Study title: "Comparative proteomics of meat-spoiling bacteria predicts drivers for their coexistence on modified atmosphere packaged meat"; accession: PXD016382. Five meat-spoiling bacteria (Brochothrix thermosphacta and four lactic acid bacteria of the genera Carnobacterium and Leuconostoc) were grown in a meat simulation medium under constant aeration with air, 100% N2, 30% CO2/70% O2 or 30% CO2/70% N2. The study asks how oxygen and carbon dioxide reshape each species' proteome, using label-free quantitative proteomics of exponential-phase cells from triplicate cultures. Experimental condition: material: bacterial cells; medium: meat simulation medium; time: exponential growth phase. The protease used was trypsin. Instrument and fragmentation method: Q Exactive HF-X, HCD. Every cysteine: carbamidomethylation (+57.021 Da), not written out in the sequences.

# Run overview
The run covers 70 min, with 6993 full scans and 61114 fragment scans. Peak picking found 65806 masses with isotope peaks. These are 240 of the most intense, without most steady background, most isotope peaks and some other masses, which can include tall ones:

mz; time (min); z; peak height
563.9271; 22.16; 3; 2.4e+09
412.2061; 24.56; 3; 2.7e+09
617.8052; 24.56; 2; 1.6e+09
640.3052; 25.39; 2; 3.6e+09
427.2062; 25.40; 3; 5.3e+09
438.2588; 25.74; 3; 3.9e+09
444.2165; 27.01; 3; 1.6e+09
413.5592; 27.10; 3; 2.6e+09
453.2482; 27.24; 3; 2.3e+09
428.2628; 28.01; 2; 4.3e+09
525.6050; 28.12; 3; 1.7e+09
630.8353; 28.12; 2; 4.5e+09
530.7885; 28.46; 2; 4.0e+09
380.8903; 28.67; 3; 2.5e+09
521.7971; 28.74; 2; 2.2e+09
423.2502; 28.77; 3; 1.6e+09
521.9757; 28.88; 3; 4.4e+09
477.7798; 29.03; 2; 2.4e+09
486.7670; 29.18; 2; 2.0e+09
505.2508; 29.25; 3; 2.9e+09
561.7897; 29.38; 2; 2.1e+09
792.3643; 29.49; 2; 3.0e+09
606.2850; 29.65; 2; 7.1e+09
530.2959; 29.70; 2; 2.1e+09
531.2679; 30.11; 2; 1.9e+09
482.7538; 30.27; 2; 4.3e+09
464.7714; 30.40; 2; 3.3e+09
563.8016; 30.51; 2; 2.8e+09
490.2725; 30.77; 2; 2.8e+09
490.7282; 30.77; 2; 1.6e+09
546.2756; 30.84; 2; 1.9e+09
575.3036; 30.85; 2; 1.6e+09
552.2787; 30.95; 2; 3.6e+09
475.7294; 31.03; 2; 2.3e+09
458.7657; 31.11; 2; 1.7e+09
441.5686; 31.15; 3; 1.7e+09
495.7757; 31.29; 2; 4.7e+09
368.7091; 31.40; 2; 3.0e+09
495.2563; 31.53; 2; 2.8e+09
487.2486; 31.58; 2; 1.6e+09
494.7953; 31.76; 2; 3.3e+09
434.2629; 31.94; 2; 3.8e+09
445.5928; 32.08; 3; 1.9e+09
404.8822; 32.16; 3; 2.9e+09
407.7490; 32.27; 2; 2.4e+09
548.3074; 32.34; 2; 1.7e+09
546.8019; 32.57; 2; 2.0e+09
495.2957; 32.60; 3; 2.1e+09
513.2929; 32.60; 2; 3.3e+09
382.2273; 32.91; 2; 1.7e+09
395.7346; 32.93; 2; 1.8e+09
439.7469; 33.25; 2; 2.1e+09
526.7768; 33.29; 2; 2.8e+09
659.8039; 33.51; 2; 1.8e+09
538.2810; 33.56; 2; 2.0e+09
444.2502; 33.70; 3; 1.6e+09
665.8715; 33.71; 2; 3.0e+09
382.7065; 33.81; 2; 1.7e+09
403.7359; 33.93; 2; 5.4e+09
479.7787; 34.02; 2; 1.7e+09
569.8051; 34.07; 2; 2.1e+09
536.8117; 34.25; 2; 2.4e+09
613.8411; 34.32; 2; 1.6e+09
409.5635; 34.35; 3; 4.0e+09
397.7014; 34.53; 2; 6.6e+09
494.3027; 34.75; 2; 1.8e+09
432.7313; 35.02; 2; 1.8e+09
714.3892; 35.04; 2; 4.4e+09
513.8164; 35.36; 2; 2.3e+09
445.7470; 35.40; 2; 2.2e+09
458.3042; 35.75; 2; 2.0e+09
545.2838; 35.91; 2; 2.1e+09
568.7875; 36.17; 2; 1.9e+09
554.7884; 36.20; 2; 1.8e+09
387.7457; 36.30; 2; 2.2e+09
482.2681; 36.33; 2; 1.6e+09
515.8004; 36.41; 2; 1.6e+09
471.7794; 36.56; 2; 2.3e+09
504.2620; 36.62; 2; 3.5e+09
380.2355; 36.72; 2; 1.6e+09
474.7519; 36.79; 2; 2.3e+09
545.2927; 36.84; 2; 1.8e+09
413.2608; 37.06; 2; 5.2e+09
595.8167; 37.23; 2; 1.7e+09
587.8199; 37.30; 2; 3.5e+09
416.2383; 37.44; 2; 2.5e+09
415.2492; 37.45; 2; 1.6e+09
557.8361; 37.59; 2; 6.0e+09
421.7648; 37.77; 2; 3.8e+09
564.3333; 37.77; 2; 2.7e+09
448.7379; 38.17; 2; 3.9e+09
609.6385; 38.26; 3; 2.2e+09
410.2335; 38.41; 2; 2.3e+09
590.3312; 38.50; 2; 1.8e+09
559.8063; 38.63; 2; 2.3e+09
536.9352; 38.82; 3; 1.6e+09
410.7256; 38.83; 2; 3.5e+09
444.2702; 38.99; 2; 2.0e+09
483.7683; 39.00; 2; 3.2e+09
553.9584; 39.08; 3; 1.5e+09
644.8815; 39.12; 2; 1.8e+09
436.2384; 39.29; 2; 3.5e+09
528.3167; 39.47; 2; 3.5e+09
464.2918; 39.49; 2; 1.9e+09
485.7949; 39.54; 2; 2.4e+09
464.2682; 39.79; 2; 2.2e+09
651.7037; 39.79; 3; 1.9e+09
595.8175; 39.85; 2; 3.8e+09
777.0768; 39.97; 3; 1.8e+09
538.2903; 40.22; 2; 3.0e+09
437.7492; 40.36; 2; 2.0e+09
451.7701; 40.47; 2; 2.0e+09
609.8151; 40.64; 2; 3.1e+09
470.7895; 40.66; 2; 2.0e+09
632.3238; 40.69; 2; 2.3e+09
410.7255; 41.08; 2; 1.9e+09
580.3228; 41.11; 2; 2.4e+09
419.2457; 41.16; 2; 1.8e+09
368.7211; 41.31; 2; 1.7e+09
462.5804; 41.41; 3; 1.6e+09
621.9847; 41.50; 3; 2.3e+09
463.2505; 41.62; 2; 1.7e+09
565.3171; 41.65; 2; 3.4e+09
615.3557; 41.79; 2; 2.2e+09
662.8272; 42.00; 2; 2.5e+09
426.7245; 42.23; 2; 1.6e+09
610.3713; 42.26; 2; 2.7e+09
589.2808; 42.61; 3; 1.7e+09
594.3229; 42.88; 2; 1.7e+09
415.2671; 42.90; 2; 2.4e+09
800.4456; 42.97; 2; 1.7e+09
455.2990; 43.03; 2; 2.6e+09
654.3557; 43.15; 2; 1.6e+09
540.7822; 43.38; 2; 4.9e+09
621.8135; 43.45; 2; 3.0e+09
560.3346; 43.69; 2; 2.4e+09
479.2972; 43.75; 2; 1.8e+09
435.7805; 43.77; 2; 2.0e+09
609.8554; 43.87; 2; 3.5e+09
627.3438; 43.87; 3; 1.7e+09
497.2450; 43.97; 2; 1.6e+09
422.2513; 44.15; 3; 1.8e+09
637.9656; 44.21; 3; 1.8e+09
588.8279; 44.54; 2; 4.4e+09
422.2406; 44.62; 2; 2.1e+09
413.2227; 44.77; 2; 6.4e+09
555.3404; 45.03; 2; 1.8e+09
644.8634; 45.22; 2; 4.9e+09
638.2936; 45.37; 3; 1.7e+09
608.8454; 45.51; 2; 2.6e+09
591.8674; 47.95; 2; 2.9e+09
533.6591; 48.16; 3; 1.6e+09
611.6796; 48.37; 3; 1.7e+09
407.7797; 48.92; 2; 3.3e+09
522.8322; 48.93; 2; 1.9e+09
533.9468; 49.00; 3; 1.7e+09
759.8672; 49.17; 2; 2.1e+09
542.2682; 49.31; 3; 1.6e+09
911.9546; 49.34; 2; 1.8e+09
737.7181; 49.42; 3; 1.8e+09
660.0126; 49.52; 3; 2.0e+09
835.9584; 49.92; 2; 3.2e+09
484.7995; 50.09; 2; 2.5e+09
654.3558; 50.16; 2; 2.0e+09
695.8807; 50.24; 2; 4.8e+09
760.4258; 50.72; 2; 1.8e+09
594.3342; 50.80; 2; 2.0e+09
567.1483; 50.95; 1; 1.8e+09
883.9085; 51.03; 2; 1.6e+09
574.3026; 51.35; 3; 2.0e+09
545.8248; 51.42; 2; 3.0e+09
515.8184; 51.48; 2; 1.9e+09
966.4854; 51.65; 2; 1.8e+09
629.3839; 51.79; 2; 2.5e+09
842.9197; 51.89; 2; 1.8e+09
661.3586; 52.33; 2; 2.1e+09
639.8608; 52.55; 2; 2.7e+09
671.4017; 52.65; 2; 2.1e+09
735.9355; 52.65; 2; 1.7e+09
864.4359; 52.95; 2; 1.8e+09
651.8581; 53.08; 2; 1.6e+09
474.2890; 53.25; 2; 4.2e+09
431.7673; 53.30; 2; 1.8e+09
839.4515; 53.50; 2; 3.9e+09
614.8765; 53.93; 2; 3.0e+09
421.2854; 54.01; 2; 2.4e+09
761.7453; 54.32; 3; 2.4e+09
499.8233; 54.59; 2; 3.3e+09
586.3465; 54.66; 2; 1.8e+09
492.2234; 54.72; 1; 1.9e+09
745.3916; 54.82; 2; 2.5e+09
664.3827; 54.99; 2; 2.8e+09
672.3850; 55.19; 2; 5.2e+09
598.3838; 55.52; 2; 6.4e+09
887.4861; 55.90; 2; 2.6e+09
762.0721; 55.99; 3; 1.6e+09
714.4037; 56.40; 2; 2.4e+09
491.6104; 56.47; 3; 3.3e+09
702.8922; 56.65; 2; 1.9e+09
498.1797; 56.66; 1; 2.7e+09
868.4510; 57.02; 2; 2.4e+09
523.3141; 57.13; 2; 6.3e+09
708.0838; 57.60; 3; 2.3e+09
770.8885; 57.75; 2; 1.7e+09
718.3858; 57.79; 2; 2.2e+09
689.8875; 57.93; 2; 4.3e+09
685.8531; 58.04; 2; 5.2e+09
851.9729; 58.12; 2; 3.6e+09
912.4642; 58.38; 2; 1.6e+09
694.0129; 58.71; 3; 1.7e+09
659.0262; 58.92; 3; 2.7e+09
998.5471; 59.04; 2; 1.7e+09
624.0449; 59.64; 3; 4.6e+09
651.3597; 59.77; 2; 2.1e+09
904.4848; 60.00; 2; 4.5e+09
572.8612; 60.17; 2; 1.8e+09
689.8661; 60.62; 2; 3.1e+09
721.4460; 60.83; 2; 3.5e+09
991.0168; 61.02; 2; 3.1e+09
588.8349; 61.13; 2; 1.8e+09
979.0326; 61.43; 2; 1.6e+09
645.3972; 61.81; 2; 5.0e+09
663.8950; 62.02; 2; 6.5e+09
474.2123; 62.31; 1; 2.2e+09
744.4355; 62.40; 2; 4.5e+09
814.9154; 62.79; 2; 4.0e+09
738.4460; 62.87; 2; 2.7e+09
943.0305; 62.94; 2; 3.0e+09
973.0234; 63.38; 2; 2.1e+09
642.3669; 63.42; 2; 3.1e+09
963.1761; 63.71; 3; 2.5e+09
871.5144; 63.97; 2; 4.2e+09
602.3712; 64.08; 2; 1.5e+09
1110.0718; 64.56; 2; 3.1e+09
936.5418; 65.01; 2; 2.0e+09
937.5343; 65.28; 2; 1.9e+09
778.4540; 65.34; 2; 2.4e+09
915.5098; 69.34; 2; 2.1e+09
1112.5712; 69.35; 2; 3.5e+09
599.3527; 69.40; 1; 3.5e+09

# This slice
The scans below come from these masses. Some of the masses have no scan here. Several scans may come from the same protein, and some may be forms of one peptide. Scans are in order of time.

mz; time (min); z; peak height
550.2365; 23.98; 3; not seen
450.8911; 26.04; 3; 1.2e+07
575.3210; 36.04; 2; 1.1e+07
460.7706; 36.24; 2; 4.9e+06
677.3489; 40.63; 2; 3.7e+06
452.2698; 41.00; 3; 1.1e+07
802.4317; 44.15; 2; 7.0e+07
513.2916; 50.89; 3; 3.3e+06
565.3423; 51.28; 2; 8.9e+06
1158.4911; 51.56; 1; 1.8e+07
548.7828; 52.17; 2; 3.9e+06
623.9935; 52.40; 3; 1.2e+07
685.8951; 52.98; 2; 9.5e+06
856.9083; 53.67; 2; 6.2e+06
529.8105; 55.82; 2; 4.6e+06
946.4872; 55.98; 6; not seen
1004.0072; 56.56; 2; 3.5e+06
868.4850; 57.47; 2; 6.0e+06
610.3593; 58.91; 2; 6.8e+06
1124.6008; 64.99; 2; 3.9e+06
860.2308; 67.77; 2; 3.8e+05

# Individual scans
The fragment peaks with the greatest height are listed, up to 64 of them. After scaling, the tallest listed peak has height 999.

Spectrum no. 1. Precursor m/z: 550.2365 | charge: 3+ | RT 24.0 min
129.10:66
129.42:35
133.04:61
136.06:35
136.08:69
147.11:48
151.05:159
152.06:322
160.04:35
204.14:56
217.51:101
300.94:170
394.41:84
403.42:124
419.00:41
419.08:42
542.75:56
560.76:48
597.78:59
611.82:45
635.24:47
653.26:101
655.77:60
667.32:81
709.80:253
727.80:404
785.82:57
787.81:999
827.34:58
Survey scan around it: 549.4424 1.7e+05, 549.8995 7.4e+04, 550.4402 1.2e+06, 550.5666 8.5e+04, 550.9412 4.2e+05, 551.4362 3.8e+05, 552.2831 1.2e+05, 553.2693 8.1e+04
Ions assigned: no ion series assigned
Suggested sequence: none found

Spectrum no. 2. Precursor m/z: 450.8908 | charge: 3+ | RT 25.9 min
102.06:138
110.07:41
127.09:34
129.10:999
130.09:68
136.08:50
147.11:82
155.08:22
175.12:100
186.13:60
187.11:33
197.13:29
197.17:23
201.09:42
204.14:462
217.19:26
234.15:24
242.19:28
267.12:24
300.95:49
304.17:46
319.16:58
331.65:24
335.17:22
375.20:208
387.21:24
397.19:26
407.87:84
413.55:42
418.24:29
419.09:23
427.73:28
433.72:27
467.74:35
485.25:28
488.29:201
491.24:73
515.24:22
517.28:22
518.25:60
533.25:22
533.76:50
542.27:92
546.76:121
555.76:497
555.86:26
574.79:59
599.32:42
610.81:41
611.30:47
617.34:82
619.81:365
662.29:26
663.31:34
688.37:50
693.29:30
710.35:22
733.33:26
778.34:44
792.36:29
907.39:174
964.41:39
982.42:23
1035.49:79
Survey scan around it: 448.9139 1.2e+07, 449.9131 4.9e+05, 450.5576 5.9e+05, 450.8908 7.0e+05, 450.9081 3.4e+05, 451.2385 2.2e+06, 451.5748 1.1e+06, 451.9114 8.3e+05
Ions assigned: no ion series assigned
Suggested sequence: no reliable match

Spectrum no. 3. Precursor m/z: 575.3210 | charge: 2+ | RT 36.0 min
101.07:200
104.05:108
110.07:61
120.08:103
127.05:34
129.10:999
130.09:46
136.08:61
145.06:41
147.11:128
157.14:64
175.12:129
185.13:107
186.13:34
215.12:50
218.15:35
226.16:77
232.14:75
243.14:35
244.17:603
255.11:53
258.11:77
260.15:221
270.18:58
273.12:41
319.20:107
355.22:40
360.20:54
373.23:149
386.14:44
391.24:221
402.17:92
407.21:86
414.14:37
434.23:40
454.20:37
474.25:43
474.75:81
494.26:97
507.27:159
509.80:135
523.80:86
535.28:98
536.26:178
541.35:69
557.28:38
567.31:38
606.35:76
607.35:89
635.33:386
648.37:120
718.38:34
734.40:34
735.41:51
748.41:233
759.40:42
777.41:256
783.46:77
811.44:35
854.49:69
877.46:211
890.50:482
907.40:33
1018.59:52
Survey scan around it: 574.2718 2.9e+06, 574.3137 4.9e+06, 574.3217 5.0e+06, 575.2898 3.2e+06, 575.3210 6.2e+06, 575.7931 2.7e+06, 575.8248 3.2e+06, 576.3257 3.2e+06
Ions assigned: 129.10 y(1)-H2O | 890.50 y(8) | 777.41 y(7) | 260.15 b(2) | 373.23 b(3) | 509.80 y(9)++ | 147.11 y(1) | 648.37 y(6) | 104.05 immonium M | 319.20 y(3) | 535.28 y(5) | 1018.59 y(9) | 130.09 y(1)-NH3 | 759.40 y(7)-H2O | 434.23 y(4) | 355.22 b(3)-H2O | 218.15 y(2)
Suggested sequence: MKIEITDTAK (99%)
Protein: HesB/YadR/YfhF family protein (CKN69_11325, A0A2R8A0Y4)
Apparently also in the isolation window: GSQEIVETMR, 2+, precursor 575.29. Ions: 145.06 b(2) | 175.12 y(1) | 273.12 b(3) | 402.17 b(4) | 407.21 y(3) | 536.26 y(4) | 635.33 y(5) | 748.41 y(6) | 877.46 y(7)

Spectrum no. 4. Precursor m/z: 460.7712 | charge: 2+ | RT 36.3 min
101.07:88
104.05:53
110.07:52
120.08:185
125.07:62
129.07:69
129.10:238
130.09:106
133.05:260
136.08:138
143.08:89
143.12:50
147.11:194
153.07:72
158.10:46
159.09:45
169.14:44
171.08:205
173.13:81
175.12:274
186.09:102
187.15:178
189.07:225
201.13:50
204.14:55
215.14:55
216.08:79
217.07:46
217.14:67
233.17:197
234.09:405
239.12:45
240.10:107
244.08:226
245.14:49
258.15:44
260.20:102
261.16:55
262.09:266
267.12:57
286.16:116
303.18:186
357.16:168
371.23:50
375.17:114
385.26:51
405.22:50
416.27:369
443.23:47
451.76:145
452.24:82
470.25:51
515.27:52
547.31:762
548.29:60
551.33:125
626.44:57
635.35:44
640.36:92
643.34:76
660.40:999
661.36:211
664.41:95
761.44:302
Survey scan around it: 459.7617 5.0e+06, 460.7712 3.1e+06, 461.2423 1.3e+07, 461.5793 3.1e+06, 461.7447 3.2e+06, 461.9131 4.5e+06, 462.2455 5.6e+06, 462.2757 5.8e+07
Ions assigned: 147.11 y(1) | 451.76 precursor-H2O++ | 136.08 immonium Y | 551.33 y(4) | 240.10 b(2)-NH3 | 130.09 y(1)-NH3 | 260.20 y(2) | 664.41 y(5) | 101.07 a(1) | 515.27 b(4)-H2O | 371.23 y(3)-NH3 | 239.12 b(2)-H2O
Suggested sequence: QQLYQLK (90%)
Protein: LD-carboxypeptidase (CKN69_10105, A0A7Z8G4P4)

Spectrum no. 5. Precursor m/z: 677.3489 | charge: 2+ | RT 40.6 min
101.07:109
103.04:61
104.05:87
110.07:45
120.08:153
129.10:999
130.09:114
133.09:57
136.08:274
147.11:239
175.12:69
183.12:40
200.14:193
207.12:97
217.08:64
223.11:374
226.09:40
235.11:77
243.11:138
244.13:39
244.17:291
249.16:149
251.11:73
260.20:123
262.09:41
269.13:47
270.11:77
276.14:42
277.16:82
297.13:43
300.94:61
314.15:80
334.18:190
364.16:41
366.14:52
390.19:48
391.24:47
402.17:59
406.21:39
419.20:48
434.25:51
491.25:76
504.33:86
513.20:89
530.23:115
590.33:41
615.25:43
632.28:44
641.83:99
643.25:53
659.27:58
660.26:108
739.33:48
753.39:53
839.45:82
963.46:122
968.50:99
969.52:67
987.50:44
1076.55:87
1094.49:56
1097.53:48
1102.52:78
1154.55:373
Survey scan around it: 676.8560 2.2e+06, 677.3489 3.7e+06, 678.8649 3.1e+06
Ions assigned: 129.10 y(1)-H2O | 1154.55 y(10) | 136.08 immonium Y | 147.11 y(1) | 200.14 b(2) | 260.20 y(2) | 963.46 b(9) | 130.09 y(1)-NH3 | 641.83 y(11)++ | 104.05 immonium M | 504.33 y(4) | 839.45 y(7) | 1094.49 b(10) | 1097.53 y(9) | 391.24 y(3) | 183.12 b(2)-NH3
Suggested sequence: AKGEEGYDLMLK (99%)
Protein: AraC family transcriptional regulator (MX635_13085, A0AAW8RC15)

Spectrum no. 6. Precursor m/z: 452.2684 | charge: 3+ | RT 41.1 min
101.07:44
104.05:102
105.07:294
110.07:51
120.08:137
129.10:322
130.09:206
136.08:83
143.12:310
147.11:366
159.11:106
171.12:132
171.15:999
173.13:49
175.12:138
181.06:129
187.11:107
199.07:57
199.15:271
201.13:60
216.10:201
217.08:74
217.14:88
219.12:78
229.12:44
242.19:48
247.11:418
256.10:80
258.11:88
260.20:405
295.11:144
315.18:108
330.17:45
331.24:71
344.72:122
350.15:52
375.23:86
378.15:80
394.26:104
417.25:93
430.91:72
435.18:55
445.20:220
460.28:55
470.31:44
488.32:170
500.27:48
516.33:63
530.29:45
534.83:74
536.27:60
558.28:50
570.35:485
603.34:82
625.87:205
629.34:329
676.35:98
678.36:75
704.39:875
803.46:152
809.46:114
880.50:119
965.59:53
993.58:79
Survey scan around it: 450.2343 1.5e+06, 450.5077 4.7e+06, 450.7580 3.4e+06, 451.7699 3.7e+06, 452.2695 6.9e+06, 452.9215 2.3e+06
Ions assigned: 570.35 y(10)++ | 260.20 y(2) | 147.11 y(1) | 129.10 y(1)-H2O | 130.09 y(1)-NH3 | 625.87 y(11)-NH3++ | 216.10 b(2) | 534.83 y(9)++ | 331.24 y(3) | 199.07 b(2)-NH3 | 460.28 y(4) | 242.19 y(2)-H2O | 470.31 y(8)++ | 101.07 immonium Q
Suggested sequence: SQAERPLIEALK (99%)
Protein: LD-carboxypeptidase (CKN69_10105, A0A7Z8G4P4)
Apparently also in the isolation window: VVTDLDLK, 2+, precursor 451.77. Ions: 199.15 b(2) | 375.23 y(3) | 488.32 y(4) | 603.34 y(5) | 704.39 y(6) | 803.46 y(7)

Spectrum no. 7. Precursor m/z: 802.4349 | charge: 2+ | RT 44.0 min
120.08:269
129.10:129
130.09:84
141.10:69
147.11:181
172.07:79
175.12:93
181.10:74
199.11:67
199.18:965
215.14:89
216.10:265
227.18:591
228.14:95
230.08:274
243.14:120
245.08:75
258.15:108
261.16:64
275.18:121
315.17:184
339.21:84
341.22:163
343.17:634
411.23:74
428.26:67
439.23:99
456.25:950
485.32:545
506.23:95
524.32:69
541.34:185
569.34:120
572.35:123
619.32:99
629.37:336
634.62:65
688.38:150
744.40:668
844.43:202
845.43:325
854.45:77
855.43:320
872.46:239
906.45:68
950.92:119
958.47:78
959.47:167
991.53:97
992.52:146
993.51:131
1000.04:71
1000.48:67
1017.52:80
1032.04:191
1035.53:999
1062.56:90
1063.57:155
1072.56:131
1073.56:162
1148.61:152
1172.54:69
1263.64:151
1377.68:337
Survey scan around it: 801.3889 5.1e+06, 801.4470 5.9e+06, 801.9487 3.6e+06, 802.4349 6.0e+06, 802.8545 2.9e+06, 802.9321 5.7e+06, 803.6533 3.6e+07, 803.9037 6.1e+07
Ions assigned: 199.18 a(2) | 456.25 b(4) | 343.17 internal-IND | 227.18 b(2) | 485.32 y(4) | 629.37 y(6) | 541.34 a(5) | 147.11 y(1) | 341.22 b(3) | 129.10 y(1)-H2O | 572.35 y(5) | 275.18 y(2) | 569.34 b(5) | 258.15 y(2)-NH3 | 439.23 b(4)-NH3 | 506.23 internal-NDIY | 339.21 internal-PLQ | 130.09 y(1)-NH3 | 1017.52 y(9)-NH3 | 854.45 y(8)-NH3 | 428.26 a(4)
Suggested sequence: IINDIYQNGSPLQK selected as M+1 (85%)
Protein: Ribonucleoside-diphosphate reductase subunit beta (nrdF, A0A2R7ZUB4)

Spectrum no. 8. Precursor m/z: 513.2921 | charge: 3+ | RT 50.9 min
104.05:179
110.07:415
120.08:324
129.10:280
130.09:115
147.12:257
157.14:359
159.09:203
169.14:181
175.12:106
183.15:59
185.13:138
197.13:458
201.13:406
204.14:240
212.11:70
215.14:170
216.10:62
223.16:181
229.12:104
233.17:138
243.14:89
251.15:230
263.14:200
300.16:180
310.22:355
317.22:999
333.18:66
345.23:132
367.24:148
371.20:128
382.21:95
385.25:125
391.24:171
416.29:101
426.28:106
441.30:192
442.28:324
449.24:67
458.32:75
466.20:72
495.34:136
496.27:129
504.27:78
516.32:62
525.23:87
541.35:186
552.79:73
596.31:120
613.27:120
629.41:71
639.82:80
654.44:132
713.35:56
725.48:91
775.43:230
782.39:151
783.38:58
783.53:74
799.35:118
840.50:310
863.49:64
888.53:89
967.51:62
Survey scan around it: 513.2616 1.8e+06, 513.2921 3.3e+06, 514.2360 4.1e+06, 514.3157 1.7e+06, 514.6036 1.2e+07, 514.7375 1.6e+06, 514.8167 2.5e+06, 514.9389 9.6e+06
Ions assigned: no ion series assigned
Suggested sequence: unassigned

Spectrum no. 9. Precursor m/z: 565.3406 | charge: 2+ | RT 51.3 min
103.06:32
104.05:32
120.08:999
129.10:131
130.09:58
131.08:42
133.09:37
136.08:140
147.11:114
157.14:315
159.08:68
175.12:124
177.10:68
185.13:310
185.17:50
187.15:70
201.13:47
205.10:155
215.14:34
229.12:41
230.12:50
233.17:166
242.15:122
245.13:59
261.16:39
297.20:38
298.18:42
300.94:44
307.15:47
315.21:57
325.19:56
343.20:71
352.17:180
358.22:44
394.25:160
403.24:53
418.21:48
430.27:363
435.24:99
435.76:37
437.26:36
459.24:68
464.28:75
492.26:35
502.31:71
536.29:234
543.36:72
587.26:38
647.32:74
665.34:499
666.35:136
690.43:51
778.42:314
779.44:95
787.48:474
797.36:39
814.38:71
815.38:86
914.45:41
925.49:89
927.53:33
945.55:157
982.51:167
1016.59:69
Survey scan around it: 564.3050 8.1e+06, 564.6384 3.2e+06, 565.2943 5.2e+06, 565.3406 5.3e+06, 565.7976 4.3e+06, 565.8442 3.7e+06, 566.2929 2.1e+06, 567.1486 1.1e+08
Ions assigned: 120.08 immonium F | 787.48 y(7) | 430.27 y(4) | 157.14 a(2) | 185.13 b(2) | 233.17 internal-FL-CO | 394.25 y(7)++ | 945.55 y(9) | 129.10 y(1)-H2O | 242.15 b(3) | 147.11 y(1) | 464.28 y(9)-H2O++ | 543.36 y(5) | 343.20 b(4) | 1016.59 y(10) | 159.08 internal-GT | 245.13 internal-PF | 130.09 y(1)-NH3 | 315.21 y(3)-H2O | 325.19 b(4)-H2O | 690.43 y(6) | 230.12 internal-AGT | 358.22 internal-PFL | 298.18 internal-LPS | 131.08 internal-GT-CO | 261.16 internal-FL | 435.76 y(8)-H2O++
Suggested sequence: LAGTPFLPSVK (99%)
Protein: LD-carboxypeptidase (CKN69_10105, A0A7Z8G4P4)
Apparently also in the isolation window: FGFIETPYR, 2+, precursor 565.30. Ions: 175.12 y(1) | 205.10 b(2) | 352.17 b(3) | 435.24 y(3) | 536.29 y(4) | 665.34 y(5) | 778.42 y(6) | 925.49 y(7) | 982.51 y(8)

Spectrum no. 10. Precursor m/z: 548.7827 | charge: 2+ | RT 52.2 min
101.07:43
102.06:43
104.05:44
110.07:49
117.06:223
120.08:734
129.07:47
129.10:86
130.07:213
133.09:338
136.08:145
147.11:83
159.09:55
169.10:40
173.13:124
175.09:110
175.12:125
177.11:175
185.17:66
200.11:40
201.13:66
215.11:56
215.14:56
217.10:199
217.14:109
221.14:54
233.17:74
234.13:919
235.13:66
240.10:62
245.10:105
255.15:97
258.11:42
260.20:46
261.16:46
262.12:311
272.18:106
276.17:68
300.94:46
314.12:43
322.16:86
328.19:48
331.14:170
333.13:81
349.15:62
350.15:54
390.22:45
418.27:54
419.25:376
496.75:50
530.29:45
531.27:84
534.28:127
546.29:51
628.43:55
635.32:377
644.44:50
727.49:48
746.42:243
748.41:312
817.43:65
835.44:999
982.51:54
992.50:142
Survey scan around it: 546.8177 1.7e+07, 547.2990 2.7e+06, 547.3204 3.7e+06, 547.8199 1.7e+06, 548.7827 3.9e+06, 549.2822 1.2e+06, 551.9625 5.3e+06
Ions assigned: 835.44 y(7) | 234.13 a(2) | 120.08 immonium F | 635.32 y(5) | 419.25 y(3) | 748.41 y(6) | 262.12 b(2) | 331.14 b(3)-H2O | 534.28 y(4) | 175.12 y(1) | 173.13 internal-SL-CO | 272.18 y(2) | 245.10 b(2)-NH3 | 255.15 y(2)-NH3 | 201.13 internal-SL | 817.43 y(7)-H2O | 349.15 b(3) | 215.14 internal-LT | 982.51 y(8)
Suggested sequence: NFSLTDFPR (99%)
Protein: AraC family transcriptional regulator (MX635_13085, A0AAW8RC15)

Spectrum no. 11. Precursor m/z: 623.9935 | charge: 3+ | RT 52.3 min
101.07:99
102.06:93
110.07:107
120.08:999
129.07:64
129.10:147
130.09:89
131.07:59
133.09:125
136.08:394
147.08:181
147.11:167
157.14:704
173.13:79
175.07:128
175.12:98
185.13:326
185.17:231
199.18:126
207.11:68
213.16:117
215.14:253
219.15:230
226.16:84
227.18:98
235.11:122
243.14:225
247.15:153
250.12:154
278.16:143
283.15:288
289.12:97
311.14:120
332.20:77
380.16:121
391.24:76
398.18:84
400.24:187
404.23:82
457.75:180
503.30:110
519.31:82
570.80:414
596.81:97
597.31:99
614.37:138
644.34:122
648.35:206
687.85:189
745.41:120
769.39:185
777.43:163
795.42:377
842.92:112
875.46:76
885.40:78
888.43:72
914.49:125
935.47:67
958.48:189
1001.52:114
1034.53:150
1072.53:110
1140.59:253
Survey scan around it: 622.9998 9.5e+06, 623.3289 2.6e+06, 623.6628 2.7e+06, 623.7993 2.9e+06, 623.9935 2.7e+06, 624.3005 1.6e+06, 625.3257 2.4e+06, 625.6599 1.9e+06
Ions assigned: no ion series assigned
Suggested sequence: no reliable match

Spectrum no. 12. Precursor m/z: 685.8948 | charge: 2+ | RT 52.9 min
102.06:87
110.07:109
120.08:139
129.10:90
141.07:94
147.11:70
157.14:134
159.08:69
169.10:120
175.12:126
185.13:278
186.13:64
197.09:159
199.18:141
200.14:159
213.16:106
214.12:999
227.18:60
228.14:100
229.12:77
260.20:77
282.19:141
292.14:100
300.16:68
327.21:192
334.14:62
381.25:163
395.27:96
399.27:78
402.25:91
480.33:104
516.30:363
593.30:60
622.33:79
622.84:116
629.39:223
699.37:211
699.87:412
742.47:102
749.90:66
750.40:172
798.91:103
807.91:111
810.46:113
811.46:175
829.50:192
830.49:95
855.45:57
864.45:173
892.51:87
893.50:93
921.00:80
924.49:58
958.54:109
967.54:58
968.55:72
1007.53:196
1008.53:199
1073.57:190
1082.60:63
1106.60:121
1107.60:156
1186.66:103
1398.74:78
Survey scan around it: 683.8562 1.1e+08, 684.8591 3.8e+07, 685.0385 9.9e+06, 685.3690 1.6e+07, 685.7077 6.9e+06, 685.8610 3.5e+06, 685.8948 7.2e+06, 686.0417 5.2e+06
Ions assigned: 516.30 y(5) | 185.13 b(2) | 629.39 y(6) | 829.50 y(8) | 1073.57 y(10) | 157.14 a(2) | 175.12 y(1) | 958.54 y(9) | 1186.66 y(11) | 742.47 y(7) | 402.25 y(3) | 102.06 immonium E
Suggested sequence: IALDESLIGGNIR (99%)
Protein: LD-carboxypeptidase (CKN69_10105, A0A7Z8G4P4)
Apparently also in the isolation window: VNIIDTPGHVDFTIEVQR, 3+, precursor 685.04. Ions: 214.12 b(2) | 327.21 b(3) | 892.51 y(7) | 1007.53 y(8) | 1106.60 y(9)

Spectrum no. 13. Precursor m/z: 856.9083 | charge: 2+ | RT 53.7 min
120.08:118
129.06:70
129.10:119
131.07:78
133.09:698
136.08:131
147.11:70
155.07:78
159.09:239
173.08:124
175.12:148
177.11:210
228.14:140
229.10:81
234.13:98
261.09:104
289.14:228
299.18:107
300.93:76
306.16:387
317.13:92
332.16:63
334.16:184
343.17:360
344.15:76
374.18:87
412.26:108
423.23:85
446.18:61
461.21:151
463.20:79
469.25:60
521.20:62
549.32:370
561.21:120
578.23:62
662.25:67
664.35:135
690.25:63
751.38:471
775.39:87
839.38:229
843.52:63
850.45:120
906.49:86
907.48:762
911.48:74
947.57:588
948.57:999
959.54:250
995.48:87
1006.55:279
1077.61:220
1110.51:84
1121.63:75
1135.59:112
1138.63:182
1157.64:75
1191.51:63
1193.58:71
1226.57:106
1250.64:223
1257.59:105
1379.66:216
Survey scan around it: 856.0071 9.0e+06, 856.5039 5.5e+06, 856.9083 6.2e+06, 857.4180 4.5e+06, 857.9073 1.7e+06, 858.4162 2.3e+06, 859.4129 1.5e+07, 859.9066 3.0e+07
Ions assigned: 907.48 y(9) | 751.38 y(7) | 306.16 a(2) | 549.32 y(5) | 1006.55 y(10) | 159.09 immonium W | 1379.66 y(13) | 334.16 b(2) | 175.12 y(1) | 664.35 y(6) | 850.45 y(8) | 120.08 immonium F | 1135.59 y(11) | 463.20 b(3) | 344.15 internal-DEV | 578.23 b(4)
Suggested sequence: WFEDEVGVSN(+0.98)GAFVR (99%)
Protein: HesB/YadR/YfhF family protein (CKN69_11325, A0A2R8A0Y4)

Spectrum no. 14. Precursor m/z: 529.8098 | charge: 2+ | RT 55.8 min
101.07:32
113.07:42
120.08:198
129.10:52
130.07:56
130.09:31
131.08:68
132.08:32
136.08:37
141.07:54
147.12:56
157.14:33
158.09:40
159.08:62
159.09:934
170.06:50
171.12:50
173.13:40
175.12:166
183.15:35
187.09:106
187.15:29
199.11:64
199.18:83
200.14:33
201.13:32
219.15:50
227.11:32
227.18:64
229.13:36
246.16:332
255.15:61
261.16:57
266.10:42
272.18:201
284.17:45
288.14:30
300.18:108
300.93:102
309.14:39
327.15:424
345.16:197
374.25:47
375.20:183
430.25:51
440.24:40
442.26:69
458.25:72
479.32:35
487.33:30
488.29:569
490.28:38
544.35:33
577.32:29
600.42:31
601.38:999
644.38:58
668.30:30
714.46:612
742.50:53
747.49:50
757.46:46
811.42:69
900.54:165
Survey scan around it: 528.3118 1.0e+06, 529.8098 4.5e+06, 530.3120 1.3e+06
Ions assigned: 601.38 y(5) | 159.09 immonium W | 714.46 y(6) | 488.29 y(4) | 327.15 b(3)-H2O | 246.16 y(2) | 272.18 internal-WL-CO | 345.16 b(3) | 375.20 y(3) | 175.12 y(1) | 900.54 y(7) | 300.18 internal-WL | 199.18 internal-LL-CO | 458.25 b(4) | 442.26 y(7)-NH3++ | 131.08 a(2) | 227.18 internal-LL | 159.08 b(2) | 141.07 b(2)-H2O | 430.25 a(4) | 158.09 y(1)-NH3 | 440.24 b(4)-H2O | 229.13 y(2)-NH3 | 288.14 internal-TW
Suggested sequence: GTWLLLEAR (99%)
Protein: LD-carboxypeptidase (CKN69_10105, A0A7Z8G4P4)

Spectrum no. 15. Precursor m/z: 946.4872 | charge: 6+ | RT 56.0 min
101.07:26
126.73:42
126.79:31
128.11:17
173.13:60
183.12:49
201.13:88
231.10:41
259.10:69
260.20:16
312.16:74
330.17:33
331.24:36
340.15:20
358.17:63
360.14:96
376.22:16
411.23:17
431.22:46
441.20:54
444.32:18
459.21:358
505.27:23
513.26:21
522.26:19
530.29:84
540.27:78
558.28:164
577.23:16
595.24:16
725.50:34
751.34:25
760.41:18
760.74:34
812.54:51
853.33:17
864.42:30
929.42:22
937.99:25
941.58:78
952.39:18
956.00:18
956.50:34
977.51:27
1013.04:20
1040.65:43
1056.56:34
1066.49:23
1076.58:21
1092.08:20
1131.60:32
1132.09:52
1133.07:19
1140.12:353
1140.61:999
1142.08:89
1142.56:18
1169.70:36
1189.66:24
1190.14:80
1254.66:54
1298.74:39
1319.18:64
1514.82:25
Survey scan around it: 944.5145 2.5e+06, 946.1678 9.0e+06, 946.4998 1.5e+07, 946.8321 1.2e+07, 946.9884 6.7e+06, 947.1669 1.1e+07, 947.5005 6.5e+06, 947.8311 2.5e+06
Ions assigned: no ion series assigned
Suggested sequence: no reliable match

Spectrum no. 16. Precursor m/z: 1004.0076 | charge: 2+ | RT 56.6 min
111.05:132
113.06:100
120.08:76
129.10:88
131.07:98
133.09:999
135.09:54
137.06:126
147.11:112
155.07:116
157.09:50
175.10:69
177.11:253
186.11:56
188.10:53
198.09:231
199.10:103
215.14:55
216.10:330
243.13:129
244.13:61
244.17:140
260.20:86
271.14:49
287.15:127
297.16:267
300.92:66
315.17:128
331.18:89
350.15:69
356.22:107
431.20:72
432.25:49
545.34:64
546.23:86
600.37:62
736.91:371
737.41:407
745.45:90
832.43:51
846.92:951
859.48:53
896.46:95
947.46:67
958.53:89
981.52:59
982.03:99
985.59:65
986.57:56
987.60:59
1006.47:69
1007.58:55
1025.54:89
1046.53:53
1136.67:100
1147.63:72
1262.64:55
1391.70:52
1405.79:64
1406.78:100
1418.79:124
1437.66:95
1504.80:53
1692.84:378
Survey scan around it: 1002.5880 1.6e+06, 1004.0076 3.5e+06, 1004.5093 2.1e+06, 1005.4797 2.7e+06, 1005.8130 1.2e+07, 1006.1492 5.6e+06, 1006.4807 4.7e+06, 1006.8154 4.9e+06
Ions assigned: 846.92 y(15)++ | 1692.84 y(15) | 216.10 b(2) | 297.16 b(3)-H2O | 198.09 b(2)-H2O | 244.17 y(2) | 315.17 b(3) | 147.11 y(1) | 896.46 y(16)++ | 745.45 y(7) | 129.10 y(1)-H2O | 546.23 internal-PGFED | 120.08 immonium F | 1147.63 y(10) | 431.20 internal-PGFE | 545.34 y(5) | 987.60 y(9) | 1262.64 y(11) | 188.10 a(2) | 1391.70 y(12) | 432.25 y(4)
Suggested sequence: NTVPGFEDCELSILSTPK (99%)
Protein: (S)-ureidoglycine aminohydrolase (allE, A0AAW8R8Q6)

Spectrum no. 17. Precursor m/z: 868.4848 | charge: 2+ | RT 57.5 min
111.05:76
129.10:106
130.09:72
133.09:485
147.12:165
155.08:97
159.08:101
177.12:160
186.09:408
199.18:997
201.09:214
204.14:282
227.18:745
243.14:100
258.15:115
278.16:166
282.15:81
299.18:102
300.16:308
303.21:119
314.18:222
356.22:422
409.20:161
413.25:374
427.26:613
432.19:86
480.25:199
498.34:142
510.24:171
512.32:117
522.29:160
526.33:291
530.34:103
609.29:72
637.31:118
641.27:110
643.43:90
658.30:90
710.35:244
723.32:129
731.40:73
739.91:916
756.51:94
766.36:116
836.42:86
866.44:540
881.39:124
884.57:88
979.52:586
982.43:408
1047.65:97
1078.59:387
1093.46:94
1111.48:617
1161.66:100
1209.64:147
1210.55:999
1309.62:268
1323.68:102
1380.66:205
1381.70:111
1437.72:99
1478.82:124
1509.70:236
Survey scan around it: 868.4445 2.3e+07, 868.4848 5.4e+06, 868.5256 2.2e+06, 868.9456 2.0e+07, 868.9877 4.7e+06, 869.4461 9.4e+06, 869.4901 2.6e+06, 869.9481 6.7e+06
Ions assigned: 739.91 y(13)++ | 204.14 y(2) | 147.12 y(1) | 1478.82 y(13) | 303.21 y(3) | 258.15 b(3) | 129.10 y(1)-H2O | 530.34 y(5) | 159.08 b(2) | 756.51 y(7) | 884.57 y(8) | 731.40 y(13)-NH3++ | 130.09 y(1)-NH3
Suggested sequence: TGVPGYNYQLLNLVGK (99%)
Protein: LD-carboxypeptidase (CKN69_10105, A0A7Z8G4P4)
Apparently also in the isolation window: LIEAVVETDEDLMMK, 2+, precursor 868.44. Ions: 227.18 b(2) | 278.16 y(2) | 356.22 b(3) | 409.20 y(3) | 427.26 b(4) | 522.29 y(4) | 526.33 b(5) | 637.31 y(5) | 766.36 y(6) | 881.39 y(7) | 982.43 y(8) | 1111.48 y(9) | 1210.55 y(10) | 1309.62 y(11) | 1380.66 y(12) | 1509.70 y(13)

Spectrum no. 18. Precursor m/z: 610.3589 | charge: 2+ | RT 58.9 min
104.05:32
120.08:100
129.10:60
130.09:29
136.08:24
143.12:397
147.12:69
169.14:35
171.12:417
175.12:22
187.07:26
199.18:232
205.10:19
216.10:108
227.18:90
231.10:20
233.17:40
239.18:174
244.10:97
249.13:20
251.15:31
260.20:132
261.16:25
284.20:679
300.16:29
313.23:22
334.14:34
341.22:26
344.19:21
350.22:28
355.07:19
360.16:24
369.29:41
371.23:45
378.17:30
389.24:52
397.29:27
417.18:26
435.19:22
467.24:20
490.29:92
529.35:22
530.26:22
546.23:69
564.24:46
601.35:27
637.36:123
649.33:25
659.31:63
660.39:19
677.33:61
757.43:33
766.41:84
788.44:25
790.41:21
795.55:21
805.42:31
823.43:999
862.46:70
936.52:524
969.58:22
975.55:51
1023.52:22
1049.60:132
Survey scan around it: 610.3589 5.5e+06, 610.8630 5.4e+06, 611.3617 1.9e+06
Ions assigned: 823.43 y(7) | 284.20 b(3) | 936.52 y(8) | 171.12 b(2) | 143.12 a(2) | 199.18 internal-LL-CO | 260.20 y(2) | 1049.60 y(9) | 637.36 y(5) | 120.08 immonium F | 490.29 y(4) | 227.18 internal-LL | 766.41 y(6) | 147.12 y(1) | 129.10 y(1)-H2O | 389.24 y(3) | 371.23 y(3)-H2O | 369.29 a(4) | 334.14 internal-GEF | 805.42 y(7)-H2O | 378.17 internal-EFT | 130.09 y(1)-NH3 | 300.16 internal-LGE | 601.35 precursor-H2O++ | 397.29 b(4) | 187.07 internal-GE | 360.16 internal-EFT-H2O | 435.19 internal-GEFT | 344.19 internal-TEL | 231.10 internal-TE | 249.13 internal-FT
Suggested sequence: GLLLGEFTELK (99%)
Protein: LD-carboxypeptidase (CKN69_10105, A0A7Z8G4P4)

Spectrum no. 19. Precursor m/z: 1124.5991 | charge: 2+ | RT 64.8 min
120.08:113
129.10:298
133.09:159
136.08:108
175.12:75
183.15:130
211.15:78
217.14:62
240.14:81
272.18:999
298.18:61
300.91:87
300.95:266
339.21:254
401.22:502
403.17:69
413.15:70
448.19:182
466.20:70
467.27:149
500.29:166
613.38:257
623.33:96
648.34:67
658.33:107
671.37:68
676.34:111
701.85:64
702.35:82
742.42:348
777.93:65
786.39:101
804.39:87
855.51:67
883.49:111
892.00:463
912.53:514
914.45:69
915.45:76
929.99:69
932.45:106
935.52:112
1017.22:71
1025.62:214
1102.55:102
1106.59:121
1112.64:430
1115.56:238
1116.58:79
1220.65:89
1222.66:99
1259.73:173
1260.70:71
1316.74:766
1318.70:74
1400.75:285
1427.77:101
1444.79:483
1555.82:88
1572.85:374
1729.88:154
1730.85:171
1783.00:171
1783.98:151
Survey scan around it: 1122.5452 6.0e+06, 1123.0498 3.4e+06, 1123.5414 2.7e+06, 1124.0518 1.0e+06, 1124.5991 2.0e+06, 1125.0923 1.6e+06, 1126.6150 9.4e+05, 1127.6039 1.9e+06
Ions assigned: 272.18 y(2) | 1316.74 y(12) | 912.53 y(8) | 401.22 y(3) | 1444.79 y(13) | 892.00 y(16)++ | 1112.64 y(10) | 1572.85 y(14) | 742.42 y(6) | 613.38 y(5) | 339.21 internal-PIQ | 1025.62 y(9) | 448.19 b(5)-H2O | 1259.73 y(11) | 1783.00 y(16) | 500.29 y(4) | 467.27 internal-PIQQ | 183.15 internal-PI-CO | 120.08 immonium F | 935.52 y(17)++ | 883.49 y(16)-NH3++ | 676.34 b(7) | 136.08 immonium Y | 658.33 b(7)-H2O | 932.45 b(9) | 1427.77 y(13)-NH3 | 786.39 b(8)-H2O | 1555.82 y(14)-NH3 | 804.39 b(8) | 211.15 internal-PI | 915.45 b(9)-H2O isotope | 175.12 y(1) | 466.20 b(5) | 914.45 b(9)-H2O | 671.37 internal-PIQQGF | 855.51 y(7) | 777.93 y(14)-H2O++ | 298.18 internal-SPI
Suggested sequence: YGGTSPIQQGFSLGIELVEPR (99%)
Protein: HesB/YadR/YfhF family protein (CKN69_11325, A0A2R8A0Y4)

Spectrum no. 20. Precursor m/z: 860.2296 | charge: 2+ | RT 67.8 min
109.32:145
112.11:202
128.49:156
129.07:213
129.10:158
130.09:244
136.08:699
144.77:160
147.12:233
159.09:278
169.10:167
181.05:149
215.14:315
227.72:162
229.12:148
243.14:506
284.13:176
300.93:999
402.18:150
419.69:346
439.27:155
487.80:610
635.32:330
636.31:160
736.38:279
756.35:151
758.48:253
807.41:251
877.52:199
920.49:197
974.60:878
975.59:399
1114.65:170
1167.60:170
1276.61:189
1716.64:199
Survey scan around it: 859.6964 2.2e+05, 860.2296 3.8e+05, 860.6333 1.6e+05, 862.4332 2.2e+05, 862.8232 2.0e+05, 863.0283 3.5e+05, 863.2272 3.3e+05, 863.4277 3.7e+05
Ions assigned: no ion series assigned
Suggested sequence: no peptide assigned

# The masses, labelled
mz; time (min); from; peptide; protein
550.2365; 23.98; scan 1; unlabelled; -
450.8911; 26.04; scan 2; unlabelled; -
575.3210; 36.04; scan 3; MKIEITDTAK; HesB/YadR/YfhF family protein (A0A2R8A0Y4)
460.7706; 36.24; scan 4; QQLYQLK; LD-carboxypeptidase (A0A7Z8G4P4)
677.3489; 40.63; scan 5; AKGEEGYDLMLK; AraC family transcriptional regulator (A0AAW8RC15)
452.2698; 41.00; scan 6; SQAERPLIEALK; LD-carboxypeptidase (A0A7Z8G4P4)
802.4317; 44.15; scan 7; IINDIYQNGSPLQK selected as M+1; nrdF
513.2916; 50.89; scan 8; unlabelled; -
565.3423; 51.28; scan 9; LAGTPFLPSVK; LD-carboxypeptidase (A0A7Z8G4P4)
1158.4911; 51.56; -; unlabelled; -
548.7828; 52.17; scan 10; NFSLTDFPR; AraC family transcriptional regulator (A0AAW8RC15)
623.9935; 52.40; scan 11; unlabelled; -
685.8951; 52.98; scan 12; IALDESLIGGNIR; LD-carboxypeptidase (A0A7Z8G4P4)
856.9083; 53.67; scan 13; WFEDEVGVSN(+0.98)GAFVR; HesB/YadR/YfhF family protein (A0A2R8A0Y4)
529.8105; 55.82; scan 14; GTWLLLEAR; LD-carboxypeptidase (A0A7Z8G4P4)
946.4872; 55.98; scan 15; unlabelled; -
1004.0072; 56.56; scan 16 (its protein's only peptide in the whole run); NTVPGFEDCELSILSTPK; allE (rests on one peptide)
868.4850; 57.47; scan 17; TGVPGYNYQLLNLVGK; LD-carboxypeptidase (A0A7Z8G4P4)
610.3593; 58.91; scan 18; GLLLGEFTELK; LD-carboxypeptidase (A0A7Z8G4P4)
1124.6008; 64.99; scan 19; YGGTSPIQQGFSLGIELVEPR; HesB/YadR/YfhF family protein (A0A2R8A0Y4)
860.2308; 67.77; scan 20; unlabelled; -

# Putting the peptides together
- Scans 3, 13 and 19: 3 peptides of HesB/YadR/YfhF family protein (CKN69_11325, A0A2R8A0Y4). These scans cover residues 1-10, 12-26 and 31-51 of its 95 residues.
- Scans 4, 6, 9, 12, 14, 17 and 18: 7 peptides of LD-carboxypeptidase (CKN69_10105, A0A7Z8G4P4). These scans cover residues 18-29, 122-137, 168-180, 185-204, 229-239 and 242-248 of its 286 residues.
- Scans 5 and 10: 2 peptides of AraC family transcriptional regulator (MX635_13085, A0AAW8RC15). These scans cover residues 89-97 and 128-139 of its 278 residues.